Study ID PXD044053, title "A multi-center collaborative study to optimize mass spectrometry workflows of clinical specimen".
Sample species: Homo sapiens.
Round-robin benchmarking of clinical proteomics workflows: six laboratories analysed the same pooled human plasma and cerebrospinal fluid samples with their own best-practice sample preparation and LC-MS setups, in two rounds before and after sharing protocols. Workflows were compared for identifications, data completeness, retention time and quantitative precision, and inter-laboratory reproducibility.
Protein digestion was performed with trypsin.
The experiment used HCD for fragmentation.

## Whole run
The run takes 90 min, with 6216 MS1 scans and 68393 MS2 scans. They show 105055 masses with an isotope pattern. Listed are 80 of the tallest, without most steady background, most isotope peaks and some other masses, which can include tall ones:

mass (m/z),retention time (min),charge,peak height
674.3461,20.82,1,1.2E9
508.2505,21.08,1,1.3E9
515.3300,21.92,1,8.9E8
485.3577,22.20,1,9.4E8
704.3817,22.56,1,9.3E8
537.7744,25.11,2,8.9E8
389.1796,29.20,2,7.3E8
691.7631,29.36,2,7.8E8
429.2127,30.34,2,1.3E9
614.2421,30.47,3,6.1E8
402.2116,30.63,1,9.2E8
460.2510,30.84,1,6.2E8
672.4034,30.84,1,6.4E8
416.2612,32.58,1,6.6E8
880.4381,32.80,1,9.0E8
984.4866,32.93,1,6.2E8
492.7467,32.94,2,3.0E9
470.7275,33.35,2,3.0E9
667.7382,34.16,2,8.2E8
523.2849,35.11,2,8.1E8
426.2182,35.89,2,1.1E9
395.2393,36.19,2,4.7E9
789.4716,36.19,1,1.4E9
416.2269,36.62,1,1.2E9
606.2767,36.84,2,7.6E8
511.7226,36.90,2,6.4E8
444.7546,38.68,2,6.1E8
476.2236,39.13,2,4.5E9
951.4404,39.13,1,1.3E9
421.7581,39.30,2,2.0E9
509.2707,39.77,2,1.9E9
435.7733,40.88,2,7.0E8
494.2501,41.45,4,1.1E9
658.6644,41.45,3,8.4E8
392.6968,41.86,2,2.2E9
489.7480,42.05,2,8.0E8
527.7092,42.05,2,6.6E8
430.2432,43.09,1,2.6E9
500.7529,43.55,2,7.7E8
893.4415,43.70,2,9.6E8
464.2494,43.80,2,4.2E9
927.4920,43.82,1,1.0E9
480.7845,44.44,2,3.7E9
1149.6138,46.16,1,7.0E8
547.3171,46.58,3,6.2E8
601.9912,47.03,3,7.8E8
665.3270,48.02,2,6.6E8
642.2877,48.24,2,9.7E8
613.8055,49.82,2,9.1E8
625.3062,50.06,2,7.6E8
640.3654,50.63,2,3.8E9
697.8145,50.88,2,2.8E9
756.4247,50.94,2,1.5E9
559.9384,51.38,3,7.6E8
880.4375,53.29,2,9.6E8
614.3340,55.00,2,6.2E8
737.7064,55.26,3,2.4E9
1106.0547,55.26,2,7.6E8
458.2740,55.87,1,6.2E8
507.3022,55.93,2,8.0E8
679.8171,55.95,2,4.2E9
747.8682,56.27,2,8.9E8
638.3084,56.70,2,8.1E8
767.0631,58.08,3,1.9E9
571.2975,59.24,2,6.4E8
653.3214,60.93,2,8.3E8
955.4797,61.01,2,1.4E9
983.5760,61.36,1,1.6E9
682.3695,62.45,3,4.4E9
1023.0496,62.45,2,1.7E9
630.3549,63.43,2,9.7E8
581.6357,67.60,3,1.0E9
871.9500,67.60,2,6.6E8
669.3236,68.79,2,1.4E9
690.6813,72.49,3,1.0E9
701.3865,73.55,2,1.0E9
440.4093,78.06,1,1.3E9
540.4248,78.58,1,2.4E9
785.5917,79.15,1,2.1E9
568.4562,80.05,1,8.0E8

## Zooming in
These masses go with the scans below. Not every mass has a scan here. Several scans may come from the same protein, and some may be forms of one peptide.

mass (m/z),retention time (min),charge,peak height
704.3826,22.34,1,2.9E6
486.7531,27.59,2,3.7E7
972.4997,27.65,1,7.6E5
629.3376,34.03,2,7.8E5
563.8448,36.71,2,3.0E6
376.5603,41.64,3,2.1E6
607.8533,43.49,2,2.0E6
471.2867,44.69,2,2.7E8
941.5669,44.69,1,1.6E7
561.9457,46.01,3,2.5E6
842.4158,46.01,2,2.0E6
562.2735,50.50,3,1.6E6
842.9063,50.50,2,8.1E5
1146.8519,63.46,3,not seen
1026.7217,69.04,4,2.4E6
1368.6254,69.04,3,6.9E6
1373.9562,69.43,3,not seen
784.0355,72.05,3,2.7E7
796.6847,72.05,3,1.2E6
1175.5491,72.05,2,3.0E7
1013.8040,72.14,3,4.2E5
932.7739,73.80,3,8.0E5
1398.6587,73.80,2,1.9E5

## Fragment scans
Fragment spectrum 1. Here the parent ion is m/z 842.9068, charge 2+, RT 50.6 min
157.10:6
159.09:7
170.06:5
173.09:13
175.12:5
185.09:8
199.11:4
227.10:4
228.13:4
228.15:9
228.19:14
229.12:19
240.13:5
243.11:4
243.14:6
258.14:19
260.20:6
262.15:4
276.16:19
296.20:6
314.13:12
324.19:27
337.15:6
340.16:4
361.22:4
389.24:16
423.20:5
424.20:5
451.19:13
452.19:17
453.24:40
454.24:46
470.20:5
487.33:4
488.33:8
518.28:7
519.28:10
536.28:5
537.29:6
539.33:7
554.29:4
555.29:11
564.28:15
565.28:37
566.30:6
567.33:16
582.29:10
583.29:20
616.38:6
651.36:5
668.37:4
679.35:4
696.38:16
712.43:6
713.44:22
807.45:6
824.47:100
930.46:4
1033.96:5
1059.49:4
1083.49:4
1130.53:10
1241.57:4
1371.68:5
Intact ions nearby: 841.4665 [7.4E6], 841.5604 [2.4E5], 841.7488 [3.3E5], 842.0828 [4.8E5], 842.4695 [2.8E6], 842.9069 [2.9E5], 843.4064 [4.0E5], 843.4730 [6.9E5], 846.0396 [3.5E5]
Fragment assignments: [(276.16, "y2 +EK"), (930.46, "y7"), (1059.49, "y8 +E"), (1130.53, "y9 +A"), (1371.68, "y11 +LQ"), (185.09, "b2 +SP"), (314.13, "b3 +E"), (258.14, "y2-H2O"), (1241.57, "y10-NH3"), (157.10, "a2")]
Peptide candidates:
- SPELQAEAK(+58.01)SYFEK [very low]
From: Apolipoprotein A-II (APOA2, P02652), if the peptide is right

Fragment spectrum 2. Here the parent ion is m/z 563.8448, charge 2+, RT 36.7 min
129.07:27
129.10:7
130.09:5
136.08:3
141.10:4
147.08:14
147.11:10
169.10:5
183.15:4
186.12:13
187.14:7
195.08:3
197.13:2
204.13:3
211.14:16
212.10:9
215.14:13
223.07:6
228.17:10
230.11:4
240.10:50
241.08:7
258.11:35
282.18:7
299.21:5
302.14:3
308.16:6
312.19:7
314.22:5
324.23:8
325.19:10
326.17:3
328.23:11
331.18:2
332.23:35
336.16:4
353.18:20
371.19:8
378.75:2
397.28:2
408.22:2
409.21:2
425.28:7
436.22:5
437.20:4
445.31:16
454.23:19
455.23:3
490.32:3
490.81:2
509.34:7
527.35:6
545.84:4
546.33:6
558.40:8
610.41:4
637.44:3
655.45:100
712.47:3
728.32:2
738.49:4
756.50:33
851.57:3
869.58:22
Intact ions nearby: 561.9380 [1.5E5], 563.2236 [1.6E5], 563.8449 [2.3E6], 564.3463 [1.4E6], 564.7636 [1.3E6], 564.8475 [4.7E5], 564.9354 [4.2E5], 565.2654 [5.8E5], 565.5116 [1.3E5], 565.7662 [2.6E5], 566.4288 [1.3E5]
Fragment assignments: [(147.11, "y1 +K"), (332.23, "y2 +K(+57.02)"), (445.31, "y3 +I"), (558.40, "y4 +L"), (655.45, "y5 +P"), (328.23, "y5++"), (756.50, "y6 +T"), (378.75, "y6++"), (869.58, "y7 +L"), (258.11, "b2 +EQ"), (371.19, "b3 +L"), (129.10, "y1-H2O"), (130.09, "y1-NH3"), (314.22, "y2-H2O"), (738.49, "y6-H2O"), (851.57, "y7-H2O"), (490.32, "y8-H2O++"), (490.81, "y8-NH3++"), (240.10, "b2-H2O"), (353.18, "b3-H2O"), (454.23, "b4-H2O"), (230.11, "a2"), (183.15, "internal PL-CO"), (187.14, "internal LT-CO"), (197.13, "internal LT-H2O"), (211.14, "internal PL"), (215.14, "internal LT"), (299.21, "internal IK(+57.02)"), (312.19, "internal LTP"), (324.23, "internal PLI"), (425.28, "internal LTPL"), (509.34, "internal PLIK(+57.02)")]
Peptide candidates:
- EQLTPLIK(+57.02)K [medium]
From: Apolipoprotein A-II (APOA2, P02652), if the peptide is right

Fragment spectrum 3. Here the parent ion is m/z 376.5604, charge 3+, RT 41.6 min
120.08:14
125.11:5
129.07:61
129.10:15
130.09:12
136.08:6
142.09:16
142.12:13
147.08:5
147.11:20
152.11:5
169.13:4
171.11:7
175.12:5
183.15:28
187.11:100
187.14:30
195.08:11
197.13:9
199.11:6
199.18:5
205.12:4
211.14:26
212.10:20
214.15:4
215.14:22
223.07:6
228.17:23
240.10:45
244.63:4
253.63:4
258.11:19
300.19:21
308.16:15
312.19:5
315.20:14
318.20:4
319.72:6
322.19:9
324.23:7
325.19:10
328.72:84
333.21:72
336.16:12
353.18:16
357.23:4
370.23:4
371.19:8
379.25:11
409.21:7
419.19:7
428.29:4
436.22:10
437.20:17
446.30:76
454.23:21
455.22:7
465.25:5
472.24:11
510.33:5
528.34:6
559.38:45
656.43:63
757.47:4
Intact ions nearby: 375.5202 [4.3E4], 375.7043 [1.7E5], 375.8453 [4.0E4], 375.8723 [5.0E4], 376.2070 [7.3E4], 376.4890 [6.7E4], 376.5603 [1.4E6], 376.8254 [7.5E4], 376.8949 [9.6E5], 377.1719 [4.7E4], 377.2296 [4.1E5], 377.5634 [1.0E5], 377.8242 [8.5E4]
Fragment assignments: [(147.11, "y1 +K"), (333.21, "y2 +K(+58.01)"), (446.30, "y3 +I"), (559.38, "y4 +L"), (656.43, "y5 +P"), (328.72, "y5++"), (757.47, "y6 +T"), (379.25, "y6++"), (258.11, "b2 +EQ"), (371.19, "b3 +L"), (472.24, "b4 +T"), (129.10, "y1-H2O"), (130.09, "y1-NH3"), (315.20, "y2-H2O"), (428.29, "y3-H2O"), (215.14, "y3-NH3++"), (370.23, "y6-H2O++"), (240.10, "b2-H2O"), (353.18, "b3-H2O"), (454.23, "b4-H2O"), (171.11, "internal TP-CO"), (183.15, "internal PL-CO"), (199.11, "internal TP"), (211.14, "internal PL"), (300.19, "internal IK(+58.01)"), (312.19, "internal LTP"), (324.23, "internal PLI"), (510.33, "internal PLIK(+58.01)")]
Peptide candidates:
- EQLTPLIK(+58.01)K [medium]
From: Apolipoprotein A-II (APOA2, P02652), if the peptide is right

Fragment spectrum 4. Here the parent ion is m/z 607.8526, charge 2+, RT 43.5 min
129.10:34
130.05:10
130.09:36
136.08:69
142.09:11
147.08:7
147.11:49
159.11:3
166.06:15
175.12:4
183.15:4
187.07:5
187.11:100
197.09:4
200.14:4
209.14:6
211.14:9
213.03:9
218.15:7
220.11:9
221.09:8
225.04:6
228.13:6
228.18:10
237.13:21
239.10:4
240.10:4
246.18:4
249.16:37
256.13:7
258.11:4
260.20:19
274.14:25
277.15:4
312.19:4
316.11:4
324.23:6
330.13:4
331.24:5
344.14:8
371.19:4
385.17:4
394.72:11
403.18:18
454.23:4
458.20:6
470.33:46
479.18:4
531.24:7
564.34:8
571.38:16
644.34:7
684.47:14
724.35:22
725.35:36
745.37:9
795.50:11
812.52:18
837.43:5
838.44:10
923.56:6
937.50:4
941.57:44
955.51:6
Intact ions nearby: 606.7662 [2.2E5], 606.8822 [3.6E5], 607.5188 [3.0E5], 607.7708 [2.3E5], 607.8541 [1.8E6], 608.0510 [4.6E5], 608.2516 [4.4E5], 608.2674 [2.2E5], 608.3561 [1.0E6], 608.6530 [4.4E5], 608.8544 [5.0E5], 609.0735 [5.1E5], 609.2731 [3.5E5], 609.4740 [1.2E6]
Fragment assignments: [(147.11, "y1 +K"), (260.20, "y2 +I"), (470.33, "y4 +PL"), (571.38, "y5 +T"), (684.47, "y6 +L"), (812.52, "y7 +Q"), (941.57, "y8 +E"), (564.34, "y9++ +K(+58.01)"), (274.14, "b2 +SK(+58.01)"), (403.18, "b3 +E"), (531.24, "b4 +Q"), (745.37, "b6 +LT"), (955.51, "b8 +PL"), (129.10, "y1-H2O"), (130.09, "y1-NH3"), (795.50, "y7-NH3"), (923.56, "y8-H2O"), (256.13, "b2-H2O"), (385.17, "b3-H2O"), (937.50, "b8-H2O"), (312.19, "internal LTP"), (324.23, "internal PLI"), (371.19, "internal EQL")]
Peptide candidates:
- SK(+58.01)EQLTPLIK [medium]
From: Apolipoprotein A-II (APOA2, P02652), if the peptide is right

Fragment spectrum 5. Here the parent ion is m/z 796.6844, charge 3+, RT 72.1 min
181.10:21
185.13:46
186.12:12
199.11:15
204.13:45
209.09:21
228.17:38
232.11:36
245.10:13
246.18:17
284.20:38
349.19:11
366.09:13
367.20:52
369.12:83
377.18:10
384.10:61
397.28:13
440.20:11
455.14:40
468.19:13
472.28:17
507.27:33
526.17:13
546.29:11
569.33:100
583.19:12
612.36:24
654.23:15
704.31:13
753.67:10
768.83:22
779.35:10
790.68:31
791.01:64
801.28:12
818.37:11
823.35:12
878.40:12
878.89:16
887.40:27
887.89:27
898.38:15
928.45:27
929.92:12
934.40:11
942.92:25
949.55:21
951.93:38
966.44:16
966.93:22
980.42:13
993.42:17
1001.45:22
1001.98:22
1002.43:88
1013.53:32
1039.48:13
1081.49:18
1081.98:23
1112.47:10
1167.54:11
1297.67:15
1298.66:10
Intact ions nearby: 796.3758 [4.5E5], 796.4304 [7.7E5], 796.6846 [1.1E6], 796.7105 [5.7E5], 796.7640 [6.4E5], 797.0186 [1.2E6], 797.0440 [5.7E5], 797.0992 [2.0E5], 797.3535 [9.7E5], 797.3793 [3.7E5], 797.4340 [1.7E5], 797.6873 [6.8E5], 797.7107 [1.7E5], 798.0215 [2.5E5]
Fragment assignments: [(204.13, "y2 +GK"), (367.20, "y3 +Y"), (887.40, "y15++"), (951.93, "y16++ +E"), (1081.49, "y18++ +C(+57.02)V"), (753.67, "y19+++ +P"), (1001.45, "b9"), (186.12, "y2-H2O"), (349.19, "y3-H2O"), (878.40, "y15-H2O++"), (878.89, "y15-NH3++"), (942.92, "y16-H2O++"), (209.09, "b2-H2O"), (369.12, "b3-H2O"), (468.19, "b4-H2O"), (1112.47, "b10-NH3"), (199.11, "a2"), (790.68, "precursor-H2O+++"), (791.01, "precursor-NH3+++"), (377.18, "internal FQT")]
Peptide candidates:
- EPC(+57.02)VESLVSQYFQTVTDYGK plus a calcium ion in place of two protons (+37.947 Da), site not determined [low]
From: Apolipoprotein A-II (APOA2, P02652), if the peptide is right

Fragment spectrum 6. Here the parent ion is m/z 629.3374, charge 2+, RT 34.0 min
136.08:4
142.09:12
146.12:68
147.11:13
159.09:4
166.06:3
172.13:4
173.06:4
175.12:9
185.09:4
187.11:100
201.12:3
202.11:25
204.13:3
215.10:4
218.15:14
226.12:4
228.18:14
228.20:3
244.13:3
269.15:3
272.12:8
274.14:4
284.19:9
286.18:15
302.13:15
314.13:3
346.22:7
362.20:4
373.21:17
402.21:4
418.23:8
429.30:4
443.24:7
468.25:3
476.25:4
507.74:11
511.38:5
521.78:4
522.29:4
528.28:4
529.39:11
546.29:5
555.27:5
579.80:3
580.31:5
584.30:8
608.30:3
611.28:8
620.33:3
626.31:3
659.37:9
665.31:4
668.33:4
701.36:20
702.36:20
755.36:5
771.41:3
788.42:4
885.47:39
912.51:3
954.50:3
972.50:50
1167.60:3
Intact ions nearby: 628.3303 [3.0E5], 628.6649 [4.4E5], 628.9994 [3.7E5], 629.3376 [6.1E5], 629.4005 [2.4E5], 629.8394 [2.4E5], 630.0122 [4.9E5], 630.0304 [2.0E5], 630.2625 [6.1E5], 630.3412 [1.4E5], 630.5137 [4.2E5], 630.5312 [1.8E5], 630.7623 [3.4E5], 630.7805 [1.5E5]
Fragment assignments: [(147.11, "y1 +K"), (218.15, "y2 +A"), (418.23, "y4 +AE"), (546.29, "y5 +Q"), (659.37, "y6 +L"), (788.42, "y7 +E"), (885.47, "y8 +P"), (443.24, "y8++"), (972.50, "y9 +S"), (579.80, "y10++ +K(+58.01)"), (286.18, "b2 +VK(+58.01)"), (373.21, "b3 +S"), (201.12, "y2-NH3"), (528.28, "y5-H2O"), (269.15, "b2-NH3"), (620.33, "precursor-H2O++"), (272.12, "internal AEA"), (314.13, "internal SPE")]
Peptide candidates:
- VK(+58.01)SPELQAEAK [medium]
From: Apolipoprotein A-II (APOA2, P02652), if the peptide is right

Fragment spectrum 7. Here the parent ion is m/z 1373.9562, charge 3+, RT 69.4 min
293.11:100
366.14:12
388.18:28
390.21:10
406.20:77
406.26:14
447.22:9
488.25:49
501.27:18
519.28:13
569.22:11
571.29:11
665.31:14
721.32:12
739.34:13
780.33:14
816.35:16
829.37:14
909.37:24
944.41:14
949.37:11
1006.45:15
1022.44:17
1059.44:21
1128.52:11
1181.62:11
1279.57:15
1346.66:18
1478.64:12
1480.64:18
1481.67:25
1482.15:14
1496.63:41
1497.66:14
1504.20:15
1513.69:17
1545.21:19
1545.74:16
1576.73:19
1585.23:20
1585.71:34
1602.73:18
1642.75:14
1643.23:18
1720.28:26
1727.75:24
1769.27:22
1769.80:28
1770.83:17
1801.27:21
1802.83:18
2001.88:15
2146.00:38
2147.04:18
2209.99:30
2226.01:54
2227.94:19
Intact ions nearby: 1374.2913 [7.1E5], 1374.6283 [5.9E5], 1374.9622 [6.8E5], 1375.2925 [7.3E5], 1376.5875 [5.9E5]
Fragment assignments: [(488.25, "y4"), (780.33, "y6 +EM(+31.99)"), (909.37, "y7 +E"), (1022.44, "y8 +I"), (1496.63, "y12"), (2226.01, "y18"), (1585.23, "y27++"), (1642.75, "y28++ +D"), (1727.75, "y30++ +GL"), (1801.27, "y31++ +M(+15.99)"), (293.11, "b2 +EY"), (406.20, "b3 +L"), (519.28, "b4 +I"), (1478.64, "y12-H2O"), (388.18, "b3-H2O"), (501.27, "b4-H2O")]
Peptide candidates:
- EYLIM(+15.99)GLDGATYDLEGHPQYLLDSNSWIEEM(+31.99)PSER [low]
From: Complement C4-A (C4A, P0C0L4) (or a close relative), if the peptide is right

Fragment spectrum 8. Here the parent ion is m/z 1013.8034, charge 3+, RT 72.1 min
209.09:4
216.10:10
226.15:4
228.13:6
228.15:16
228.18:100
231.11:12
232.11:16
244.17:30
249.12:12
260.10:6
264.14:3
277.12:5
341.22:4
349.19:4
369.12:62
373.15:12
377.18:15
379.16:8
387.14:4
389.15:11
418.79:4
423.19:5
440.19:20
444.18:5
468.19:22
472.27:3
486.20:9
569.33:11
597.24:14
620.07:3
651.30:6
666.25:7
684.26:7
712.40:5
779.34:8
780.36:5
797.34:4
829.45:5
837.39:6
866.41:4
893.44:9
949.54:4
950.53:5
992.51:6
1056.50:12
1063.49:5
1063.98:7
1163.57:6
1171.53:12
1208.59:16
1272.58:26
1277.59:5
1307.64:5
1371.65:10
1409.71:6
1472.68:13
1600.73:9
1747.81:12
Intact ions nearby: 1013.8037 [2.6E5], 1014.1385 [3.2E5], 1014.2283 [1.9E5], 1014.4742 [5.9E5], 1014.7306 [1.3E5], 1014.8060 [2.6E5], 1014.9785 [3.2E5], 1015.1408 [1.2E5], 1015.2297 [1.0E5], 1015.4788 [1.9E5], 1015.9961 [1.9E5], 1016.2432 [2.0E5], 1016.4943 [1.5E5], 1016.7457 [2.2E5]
Fragment assignments: [(423.19, "y3 +M(+15.99)EK"), (651.30, "y5 +DL"), (893.44, "y7 +GK(+57.02)"), (1056.50, "y8 +Y"), (1171.53, "y9 +D"), (1272.58, "y10 +T"), (1371.65, "y11 +V"), (1472.68, "y12 +T"), (1600.73, "y13 +Q"), (1747.81, "y14 +F"), (1063.49, "y17++ +SQY"), (1277.59, "y21++"), (387.14, "b3 +EPC(+57.02)"), (486.20, "b4 +V"), (1208.59, "y10-CH4SO"), (1307.64, "y11-CH4SO"), (209.09, "b2-H2O"), (369.12, "b3-H2O"), (468.19, "b4-H2O"), (597.24, "b5-H2O"), (684.26, "b6-H2O"), (797.34, "b7-H2O"), (377.18, "internal FQT"), (379.16, "internal SQY"), (389.15, "internal C(+57.02)VE")]
Peptide candidates:
- EPC(+57.02)VESLVSQYFQTVTDYGK(+57.02)DLM(+15.99)EK [medium]
From: Apolipoprotein A-II (APOA2, P02652), if the peptide is right

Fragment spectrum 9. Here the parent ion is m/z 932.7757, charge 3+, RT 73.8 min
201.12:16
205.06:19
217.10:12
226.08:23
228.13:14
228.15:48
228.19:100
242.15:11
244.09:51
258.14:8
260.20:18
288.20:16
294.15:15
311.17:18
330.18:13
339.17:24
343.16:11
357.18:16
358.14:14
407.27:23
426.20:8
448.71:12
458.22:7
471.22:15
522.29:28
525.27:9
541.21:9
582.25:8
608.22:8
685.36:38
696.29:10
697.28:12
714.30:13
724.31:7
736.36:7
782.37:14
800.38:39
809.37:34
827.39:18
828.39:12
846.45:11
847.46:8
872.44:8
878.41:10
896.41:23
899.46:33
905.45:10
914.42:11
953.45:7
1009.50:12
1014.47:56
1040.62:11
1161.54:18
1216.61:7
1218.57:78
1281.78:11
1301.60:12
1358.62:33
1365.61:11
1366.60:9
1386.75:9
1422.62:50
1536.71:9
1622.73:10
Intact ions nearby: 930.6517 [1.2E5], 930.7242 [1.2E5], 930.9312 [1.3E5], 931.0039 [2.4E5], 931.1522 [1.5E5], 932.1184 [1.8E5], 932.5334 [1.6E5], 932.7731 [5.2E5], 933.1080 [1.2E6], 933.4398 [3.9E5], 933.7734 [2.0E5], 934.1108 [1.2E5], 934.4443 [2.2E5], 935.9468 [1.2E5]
Fragment assignments: [(260.20, "y2 +LK"), (407.27, "y3 +F"), (522.29, "y4 +D"), (685.36, "y5 +Y"), (800.38, "y6 +D"), (899.46, "y7 +V"), (1014.47, "y8 +D"), (1161.54, "y9 +F"), (1218.57, "y10 +G"), (1365.61, "y11 +M(+15.99)"), (1422.62, "y12 +G"), (1622.73, "y14 +SL"), (244.09, "b2 +EN"), (357.18, "b3 +I"), (714.30, "b6 +QDN"), (827.39, "b7 +I"), (914.42, "b8 +S"), (782.37, "y6-H2O"), (1301.60, "y11-CH4SO"), (226.08, "b2-H2O"), (339.17, "b3-H2O"), (582.25, "b5-H2O"), (696.29, "b6-H2O"), (697.28, "b6-NH3"), (809.37, "b7-H2O"), (896.41, "b8-H2O"), (1009.50, "b9-H2O"), (201.12, "internal IS"), (205.06, "internal GM(+15.99)"), (228.13, "internal NI"), (242.15, "internal IQ"), (258.14, "internal SLG"), (343.16, "internal DNI"), (358.14, "internal QDN")]
Peptide candidates:
- ENIQDNISLFSLGM(+15.99)GFDVDYDFLK [high]
From: Inter-alpha-trypsin inhibitor heavy chain H2 (ITIH2, P19823)

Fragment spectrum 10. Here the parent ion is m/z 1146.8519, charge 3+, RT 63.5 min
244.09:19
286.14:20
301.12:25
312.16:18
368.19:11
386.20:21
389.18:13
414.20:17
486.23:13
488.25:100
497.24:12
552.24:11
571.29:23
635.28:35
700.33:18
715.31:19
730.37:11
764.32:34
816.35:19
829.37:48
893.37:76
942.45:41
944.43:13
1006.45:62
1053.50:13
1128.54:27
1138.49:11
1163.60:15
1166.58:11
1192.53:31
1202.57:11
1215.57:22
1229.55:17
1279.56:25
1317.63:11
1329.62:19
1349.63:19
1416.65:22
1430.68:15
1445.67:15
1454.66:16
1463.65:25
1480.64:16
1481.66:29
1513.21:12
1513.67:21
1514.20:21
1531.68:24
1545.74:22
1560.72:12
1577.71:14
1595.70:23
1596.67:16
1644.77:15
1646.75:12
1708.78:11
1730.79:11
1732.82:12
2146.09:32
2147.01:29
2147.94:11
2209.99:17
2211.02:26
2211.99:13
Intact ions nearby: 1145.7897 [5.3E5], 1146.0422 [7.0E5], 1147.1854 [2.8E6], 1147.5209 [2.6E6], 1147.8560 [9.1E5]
Fragment assignments: [(488.25, "y4"), (635.28, "y5 +M(+15.99)"), (764.32, "y6 +E"), (893.37, "y7 +E"), (1006.45, "y8 +I"), (1192.53, "y9 +W"), (1279.56, "y10 +S"), (1480.64, "y12 +SN"), (2209.99, "y18"), (286.14, "b3 +GLD"), (414.20, "b5 +GA"), (1229.55, "b12"), (1454.66, "b14 +PQ"), (1730.79, "b16 +YL"), (571.29, "y5-CH4SO"), (700.33, "y6-CH4SO"), (829.37, "y7-CH4SO"), (942.45, "y8-CH4SO"), (1128.54, "y9-CH4SO"), (1531.68, "y13-CH4SO"), (497.24, "b6-H2O"), (386.20, "a5"), (244.09, "internal DGA"), (389.18, "internal PQY")]
Peptide candidates:
- GLDGATYDLEGHPQYLLDSNSWIEEM(+15.99)PSER [fairly high]
From: Complement C4-A (C4A, P0C0L4) (or a close relative)

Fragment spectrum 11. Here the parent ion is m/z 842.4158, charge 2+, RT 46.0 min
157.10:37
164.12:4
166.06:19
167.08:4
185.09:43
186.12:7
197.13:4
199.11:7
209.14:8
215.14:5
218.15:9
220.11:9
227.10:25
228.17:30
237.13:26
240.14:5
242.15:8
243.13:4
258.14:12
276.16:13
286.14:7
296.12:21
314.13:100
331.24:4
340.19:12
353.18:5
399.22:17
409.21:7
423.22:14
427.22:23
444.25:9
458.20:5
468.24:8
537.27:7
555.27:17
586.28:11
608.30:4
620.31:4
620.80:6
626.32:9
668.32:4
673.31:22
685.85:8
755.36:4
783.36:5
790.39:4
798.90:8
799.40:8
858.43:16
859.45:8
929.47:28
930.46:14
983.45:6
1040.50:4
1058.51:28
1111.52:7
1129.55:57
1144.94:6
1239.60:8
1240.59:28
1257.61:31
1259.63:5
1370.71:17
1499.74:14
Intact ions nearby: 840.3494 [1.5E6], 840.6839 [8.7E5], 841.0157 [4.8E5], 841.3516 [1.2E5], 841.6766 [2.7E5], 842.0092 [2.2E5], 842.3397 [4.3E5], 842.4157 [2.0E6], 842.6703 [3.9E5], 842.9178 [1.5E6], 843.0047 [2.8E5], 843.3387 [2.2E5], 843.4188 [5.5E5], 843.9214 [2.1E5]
Fragment assignments: [(276.16, "y2 +EK"), (423.22, "y3 +F"), (586.28, "y4 +Y"), (673.31, "y5 +S"), (858.43, "y6 +K(+57.02)"), (929.47, "y7 +A"), (1058.51, "y8 +E"), (1129.55, "y9 +A"), (1257.61, "y10 +Q"), (1370.71, "y11 +L"), (685.85, "y11++"), (1499.74, "y12 +E"), (798.90, "y13++ +P"), (185.09, "b2 +SP"), (314.13, "b3 +E"), (427.22, "b4 +L"), (555.27, "b5 +Q"), (626.32, "b6 +A"), (755.36, "b7 +E"), (258.14, "y2-H2O"), (1040.50, "y8-H2O"), (1239.60, "y10-H2O"), (1240.59, "y10-NH3"), (620.31, "y10-H2O++"), (620.80, "y10-NH3++"), (790.39, "y13-NH3++"), (167.08, "b2-H2O"), (296.12, "b3-H2O"), (409.21, "b4-H2O"), (537.27, "b5-H2O"), (608.30, "b6-H2O"), (157.10, "a2"), (286.14, "a3"), (399.22, "a4"), (199.11, "internal PE-CO"), (215.14, "internal EL-CO"), (227.10, "internal PE"), (242.15, "internal LQ"), (243.13, "internal EL"), (340.19, "internal PEL"), (468.24, "internal PELQ"), (668.32, "internal PELQAE")]
Peptide candidates:
- SPELQAEAK(+57.02)SYFEK [fairly high]
From: Apolipoprotein A-II (APOA2, P02652)

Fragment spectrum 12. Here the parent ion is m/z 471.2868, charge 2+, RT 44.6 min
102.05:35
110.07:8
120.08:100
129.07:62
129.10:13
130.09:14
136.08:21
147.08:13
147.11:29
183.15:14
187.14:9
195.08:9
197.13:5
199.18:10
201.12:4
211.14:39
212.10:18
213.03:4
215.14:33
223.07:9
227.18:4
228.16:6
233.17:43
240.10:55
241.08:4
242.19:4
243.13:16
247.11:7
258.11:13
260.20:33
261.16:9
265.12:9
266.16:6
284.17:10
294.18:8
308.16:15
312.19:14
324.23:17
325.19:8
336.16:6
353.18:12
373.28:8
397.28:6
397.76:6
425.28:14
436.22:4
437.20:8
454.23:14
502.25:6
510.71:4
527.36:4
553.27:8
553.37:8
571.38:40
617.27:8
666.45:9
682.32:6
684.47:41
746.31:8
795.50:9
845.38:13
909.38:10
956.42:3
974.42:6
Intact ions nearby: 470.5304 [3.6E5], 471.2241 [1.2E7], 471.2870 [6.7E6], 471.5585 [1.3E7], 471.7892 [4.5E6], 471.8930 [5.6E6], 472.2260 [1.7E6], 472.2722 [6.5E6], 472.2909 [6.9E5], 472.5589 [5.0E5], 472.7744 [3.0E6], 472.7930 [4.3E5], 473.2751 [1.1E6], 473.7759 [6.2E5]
Fragment assignments: [(147.11, "y1 +K"), (260.20, "y2 +I"), (373.28, "y3 +L"), (571.38, "y5 +TP"), (684.47, "y6 +L"), (258.11, "b2 +EQ"), (129.10, "y1-H2O"), (130.09, "y1-NH3"), (242.19, "y2-H2O"), (553.37, "y5-H2O"), (666.45, "y6-H2O"), (795.50, "y7-NH3"), (397.76, "y7-H2O++"), (240.10, "b2-H2O"), (241.08, "b2-NH3"), (353.18, "b3-H2O"), (454.23, "b4-H2O"), (102.05, "a1"), (294.18, "internal LTP-H2O"), (312.19, "internal LTP"), (324.23, "internal PLI"), (425.28, "internal LTPL")]
Peptide candidates:
- EQLTPLIK [high]
From: Apolipoprotein A-II (APOA2, P02652)

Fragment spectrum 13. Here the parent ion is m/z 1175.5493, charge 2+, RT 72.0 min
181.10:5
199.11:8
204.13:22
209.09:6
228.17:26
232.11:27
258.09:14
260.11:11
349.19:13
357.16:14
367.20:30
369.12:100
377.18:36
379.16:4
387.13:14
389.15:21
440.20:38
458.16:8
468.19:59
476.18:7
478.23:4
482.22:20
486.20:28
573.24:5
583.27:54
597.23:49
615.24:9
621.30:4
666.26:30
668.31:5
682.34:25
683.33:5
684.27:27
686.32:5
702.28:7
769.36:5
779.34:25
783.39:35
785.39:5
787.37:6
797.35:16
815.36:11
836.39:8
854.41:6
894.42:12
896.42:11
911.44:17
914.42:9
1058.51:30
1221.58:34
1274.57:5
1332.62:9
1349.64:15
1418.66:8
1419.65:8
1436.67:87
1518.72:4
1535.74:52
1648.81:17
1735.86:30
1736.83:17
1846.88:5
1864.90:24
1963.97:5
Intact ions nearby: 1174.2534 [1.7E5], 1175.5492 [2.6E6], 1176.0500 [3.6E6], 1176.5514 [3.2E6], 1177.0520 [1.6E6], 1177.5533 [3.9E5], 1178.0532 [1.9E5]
Fragment assignments: [(204.13, "y2 +GK"), (367.20, "y3 +Y"), (482.22, "y4 +D"), (583.27, "y5 +T"), (682.34, "y6 +V"), (783.39, "y7 +T"), (911.44, "y8 +Q"), (1058.51, "y9 +F"), (1221.58, "y10 +Y"), (1349.64, "y11 +Q"), (1436.67, "y12 +S"), (1535.74, "y13 +V"), (1648.81, "y14 +L"), (1735.86, "y15 +S"), (1864.90, "y16 +E"), (1963.97, "y17 +V"), (387.13, "b3 +EPC(+57.02)"), (486.20, "b4 +V"), (615.24, "b5 +E"), (702.28, "b6 +S"), (815.36, "b7 +L"), (349.19, "y3-H2O"), (894.42, "y8-NH3"), (1332.62, "y11-NH3"), (1418.66, "y12-H2O"), (1419.65, "y12-NH3"), (1518.72, "y13-NH3"), (1846.88, "y16-H2O"), (209.09, "b2-H2O"), (369.12, "b3-H2O"), (468.19, "b4-H2O"), (597.23, "b5-H2O"), (684.27, "b6-H2O"), (797.35, "b7-H2O"), (896.42, "b8-H2O"), (1274.57, "b11-H2O"), (199.11, "a2"), (787.37, "a7"), (232.11, "internal C(+57.02)V-CO"), (258.09, "internal PC(+57.02)"), (260.11, "internal C(+57.02)V"), (357.16, "internal PC(+57.02)V"), (377.18, "internal FQT"), (379.16, "internal SQY"), (389.15, "internal C(+57.02)VE"), (476.18, "internal C(+57.02)VES"), (478.23, "internal VSQY"), (573.24, "internal PC(+57.02)VES"), (686.32, "internal PC(+57.02)VESL")]
Peptide candidates:
- EPC(+57.02)VESLVSQYFQTVTDYGK [high]
From: Apolipoprotein A-II (APOA2, P02652)

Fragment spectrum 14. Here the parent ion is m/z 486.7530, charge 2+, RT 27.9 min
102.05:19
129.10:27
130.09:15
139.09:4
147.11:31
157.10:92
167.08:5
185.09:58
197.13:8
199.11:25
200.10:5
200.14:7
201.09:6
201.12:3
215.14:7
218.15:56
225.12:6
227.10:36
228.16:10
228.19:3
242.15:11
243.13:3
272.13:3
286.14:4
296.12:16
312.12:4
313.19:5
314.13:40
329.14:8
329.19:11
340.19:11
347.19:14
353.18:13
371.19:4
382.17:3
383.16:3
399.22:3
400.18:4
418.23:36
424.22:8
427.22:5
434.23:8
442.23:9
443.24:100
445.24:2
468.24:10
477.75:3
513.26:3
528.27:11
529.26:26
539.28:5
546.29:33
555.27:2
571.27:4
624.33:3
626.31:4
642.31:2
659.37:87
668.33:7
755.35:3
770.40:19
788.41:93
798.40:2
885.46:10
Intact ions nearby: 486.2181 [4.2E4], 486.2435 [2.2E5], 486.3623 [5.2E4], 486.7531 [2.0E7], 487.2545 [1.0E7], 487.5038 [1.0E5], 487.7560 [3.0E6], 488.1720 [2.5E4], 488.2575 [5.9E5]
Against scan 11, the neutral mass is about 711.33 Da lighter. Shared peaks include that scan's b2, b3, b4, b5 and b6. Moved by the same mass: scan 11's y7 to 218.15 (y2 here), y8 to 347.19 (y3 here), y9 to 418.23 (y4 here), y10 to 546.29 (y5 here), y11 to 659.37 (y6 here).
Fragment assignments: [(147.11, "y1 +K"), (218.15, "y2 +A"), (347.19, "y3 +E"), (418.23, "y4 +A"), (546.29, "y5 +Q"), (659.37, "y6 +L"), (788.41, "y7 +E"), (885.46, "y8 +P"), (443.24, "y8++"), (185.09, "b2 +SP"), (314.13, "b3 +E"), (427.22, "b4 +L"), (555.27, "b5 +Q"), (626.31, "b6 +A"), (129.10, "y1-H2O"), (130.09, "y1-NH3"), (200.14, "y2-H2O"), (201.12, "y2-NH3"), (528.27, "y5-H2O"), (529.26, "y5-NH3"), (770.40, "y7-H2O"), (434.23, "y8-H2O++"), (167.08, "b2-H2O"), (296.12, "b3-H2O"), (157.10, "a2"), (286.14, "a3"), (399.22, "a4"), (477.75, "precursor-H2O++"), (199.11, "internal PE-CO"), (200.10, "internal QA"), (201.09, "internal AE"), (215.14, "internal EL-CO"), (225.12, "internal EL-H2O"), (227.10, "internal PE"), (242.15, "internal LQ"), (243.13, "internal EL"), (272.13, "internal AEA"), (313.19, "internal LQA"), (340.19, "internal PEL"), (353.18, "internal ELQ-H2O"), (371.19, "internal ELQ"), (400.18, "internal QAEA"), (442.23, "internal ELQA"), (468.24, "internal PELQ"), (539.28, "internal PELQA"), (668.33, "internal PELQAE"), (102.05, "immonium E")]
Peptide candidates:
- SPELQAEAK [high]
From: Apolipoprotein A-II (APOA2, P02652)

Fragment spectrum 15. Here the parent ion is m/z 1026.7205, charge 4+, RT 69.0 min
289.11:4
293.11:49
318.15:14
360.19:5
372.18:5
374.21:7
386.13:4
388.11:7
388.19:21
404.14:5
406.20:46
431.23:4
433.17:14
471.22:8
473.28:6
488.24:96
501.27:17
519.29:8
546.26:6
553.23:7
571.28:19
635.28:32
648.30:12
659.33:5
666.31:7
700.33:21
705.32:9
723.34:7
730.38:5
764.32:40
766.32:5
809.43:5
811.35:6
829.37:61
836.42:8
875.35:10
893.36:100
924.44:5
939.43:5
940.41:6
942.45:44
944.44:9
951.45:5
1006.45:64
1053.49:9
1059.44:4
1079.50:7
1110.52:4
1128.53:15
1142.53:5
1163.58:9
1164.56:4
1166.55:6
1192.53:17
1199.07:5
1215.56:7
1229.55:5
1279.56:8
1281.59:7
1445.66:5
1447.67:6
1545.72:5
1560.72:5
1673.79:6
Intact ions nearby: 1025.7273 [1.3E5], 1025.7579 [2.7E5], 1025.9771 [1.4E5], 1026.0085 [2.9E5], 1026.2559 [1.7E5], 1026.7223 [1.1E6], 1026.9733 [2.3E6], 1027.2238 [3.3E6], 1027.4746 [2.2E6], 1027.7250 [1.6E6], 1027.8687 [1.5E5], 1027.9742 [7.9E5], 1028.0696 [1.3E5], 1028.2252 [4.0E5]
Against scan 10, the neutral mass is about 665.32 Da heavier. The peaks in common include scan 10's y4, y5, y6, y7, y8, y9 and y10. Moved by the same mass: that scan's b3 to 951.45 (b8 here), b5 to 1079.50 (b10 here).
Fragment assignments: [(488.24, "y4"), (635.28, "y5 +M(+15.99)"), (318.15, "y5++"), (764.32, "y6 +E"), (893.36, "y7 +E"), (1006.45, "y8 +I"), (1192.53, "y9 +W"), (1279.56, "y10 +S"), (293.11, "b2 +EY"), (406.20, "b3 +L"), (666.31, "b5 +IM(+15.99)"), (836.42, "b7 +GL"), (951.45, "b8 +D"), (1079.50, "b10 +GA"), (471.22, "y4-NH3"), (571.28, "y5-CH4SO"), (700.33, "y6-CH4SO"), (829.37, "y7-CH4SO"), (875.35, "y7-H2O"), (942.45, "y8-CH4SO"), (1128.53, "y9-CH4SO"), (1215.56, "y10-CH4SO"), (388.19, "b3-H2O"), (501.27, "b4-H2O"), (648.30, "b5-H2O"), (659.33, "b6-CH4SO"), (705.32, "b6-H2O"), (289.11, "internal SNS"), (372.18, "internal IEE"), (374.21, "internal LIM(+15.99)"), (404.14, "internal DSNS"), (431.23, "internal LIM(+15.99)G"), (433.17, "internal M(+15.99)GLD"), (730.38, "internal PQYLLD")]
Peptide candidates:
- EYLIM(+15.99)GLDGATYDLEGHPQYLLDSNSWIEEM(+15.99)PSER [fairly high]
From: Complement C4-A (C4A, P0C0L4) (or a close relative)

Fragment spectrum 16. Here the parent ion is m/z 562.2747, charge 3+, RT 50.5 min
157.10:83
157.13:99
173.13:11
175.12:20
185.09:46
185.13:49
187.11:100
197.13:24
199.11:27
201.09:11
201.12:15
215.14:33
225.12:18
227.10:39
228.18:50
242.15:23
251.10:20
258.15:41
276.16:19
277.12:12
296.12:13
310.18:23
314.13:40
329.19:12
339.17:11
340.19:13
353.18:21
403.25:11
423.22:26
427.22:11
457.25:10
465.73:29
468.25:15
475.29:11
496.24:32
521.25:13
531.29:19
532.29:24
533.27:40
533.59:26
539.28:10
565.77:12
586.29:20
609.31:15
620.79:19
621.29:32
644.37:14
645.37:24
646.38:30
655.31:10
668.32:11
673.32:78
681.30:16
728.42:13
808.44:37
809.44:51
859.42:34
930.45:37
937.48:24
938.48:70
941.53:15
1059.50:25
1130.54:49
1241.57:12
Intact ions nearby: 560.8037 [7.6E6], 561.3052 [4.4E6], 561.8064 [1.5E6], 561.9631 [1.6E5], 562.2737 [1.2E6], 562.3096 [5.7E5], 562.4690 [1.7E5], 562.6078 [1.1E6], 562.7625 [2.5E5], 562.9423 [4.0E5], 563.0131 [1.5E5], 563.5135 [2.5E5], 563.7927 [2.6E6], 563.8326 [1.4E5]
Against scan 11, the neutral mass is about 0.99 Da heavier. The peaks in common include scan 11's b2, b3, b4, y2, y3, y4 and y5. Moved by the same mass: scan 11's y6 to 859.42, y7 to 930.45, y8 to 1059.50, y9 to 1130.54.
Fragment assignments: [(276.16, "y2 +EK"), (423.22, "y3 +F"), (586.29, "y4 +Y"), (673.32, "y5 +S"), (859.42, "y6 +K(+58.01)"), (930.45, "y7 +A"), (465.73, "y7++"), (1059.50, "y8 +E"), (1130.54, "y9 +A"), (565.77, "y9++"), (185.09, "b2 +SP"), (314.13, "b3 +E"), (427.22, "b4 +L"), (258.15, "y2-H2O"), (655.31, "y5-H2O"), (521.25, "y8-H2O++"), (1241.57, "y10-NH3"), (620.79, "y10-H2O++"), (621.29, "y10-NH3++"), (296.12, "b3-H2O"), (157.10, "a2"), (340.19, "internal PEL"), (468.25, "internal PELQ"), (539.28, "internal PELQA"), (668.32, "internal PELQAE")]
Peptide candidates:
- SPELQAEAK(+58.01)SYFEK [medium]
From: Apolipoprotein A-II (APOA2, P02652), if the peptide is right

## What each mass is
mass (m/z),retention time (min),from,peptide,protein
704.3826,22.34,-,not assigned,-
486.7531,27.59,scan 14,SPELQAEAK,APOA2
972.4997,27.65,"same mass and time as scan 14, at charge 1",SPELQAEAK,APOA2
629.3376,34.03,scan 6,VK(+58.01)SPELQAEAK (uncertain),"APOA2, if the peptide is right"
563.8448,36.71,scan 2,EQLTPLIK(+57.02)K (uncertain),"APOA2, if the peptide is right"
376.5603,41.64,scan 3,EQLTPLIK(+58.01)K (uncertain),"APOA2, if the peptide is right"
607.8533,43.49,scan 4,SK(+58.01)EQLTPLIK (uncertain),"APOA2, if the peptide is right"
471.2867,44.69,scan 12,EQLTPLIK,APOA2
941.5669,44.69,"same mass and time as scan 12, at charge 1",EQLTPLIK,APOA2
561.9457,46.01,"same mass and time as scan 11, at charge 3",SPELQAEAK(+57.02)SYFEK,APOA2
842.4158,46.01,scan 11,SPELQAEAK(+57.02)SYFEK,APOA2
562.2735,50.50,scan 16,SPELQAEAK(+58.01)SYFEK (uncertain),"APOA2, if the peptide is right"
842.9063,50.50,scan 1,SPELQAEAK(+58.01)SYFEK (only a guess),"APOA2, if the peptide is right"
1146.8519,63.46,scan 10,GLDGATYDLEGHPQYLLDSNSWIEEM(+15.99)PSER,C4A (or a close relative)
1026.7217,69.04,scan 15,EYLIM(+15.99)GLDGATYDLEGHPQYLLDSNSWIEEM(+15.99)PSER,C4A (or a close relative)
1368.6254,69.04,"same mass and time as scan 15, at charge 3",EYLIM(+15.99)GLDGATYDLEGHPQYLLDSNSWIEEM(+15.99)PSER,C4A (or a close relative)
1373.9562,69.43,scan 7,EYLIM(+15.99)GLDGATYDLEGHPQYLLDSNSWIEEM(+31.99)PSER (only a guess),"C4A (or a close relative), if the peptide is right"
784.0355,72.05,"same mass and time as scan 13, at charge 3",EPC(+57.02)VESLVSQYFQTVTDYGK,APOA2
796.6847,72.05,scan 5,"EPC(+57.02)VESLVSQYFQTVTDYGK, carrying a calcium ion in place of two protons (+37.947 Da) at an undetermined site (only a guess)","APOA2, if the peptide is right"
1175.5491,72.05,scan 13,EPC(+57.02)VESLVSQYFQTVTDYGK,APOA2
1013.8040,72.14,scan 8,EPC(+57.02)VESLVSQYFQTVTDYGK(+57.02)DLM(+15.99)EK (uncertain),"APOA2, if the peptide is right"
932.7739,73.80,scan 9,ENIQDNISLFSLGM(+15.99)GFDVDYDFLK,ITIH2
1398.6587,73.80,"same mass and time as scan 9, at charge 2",ENIQDNISLFSLGM(+15.99)GFDVDYDFLK,ITIH2

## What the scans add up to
- Scans 10 and 15: 2 peptides of Complement C4-A (C4A, P0C0L4). These scans cover residues 1682-1716 of its 1744 residues. Each could also come from a close relative. Scan 7 may belong here too.
- Scans 11, 12, 13 and 14: 4 peptides of Apolipoprotein A-II (APOA2, P02652). These scans cover residues 27-46, 54-67 and 70-77 of its 100 residues. Scans 1, 2, 3, 4, 5, 6, 8 and 16 may belong here too.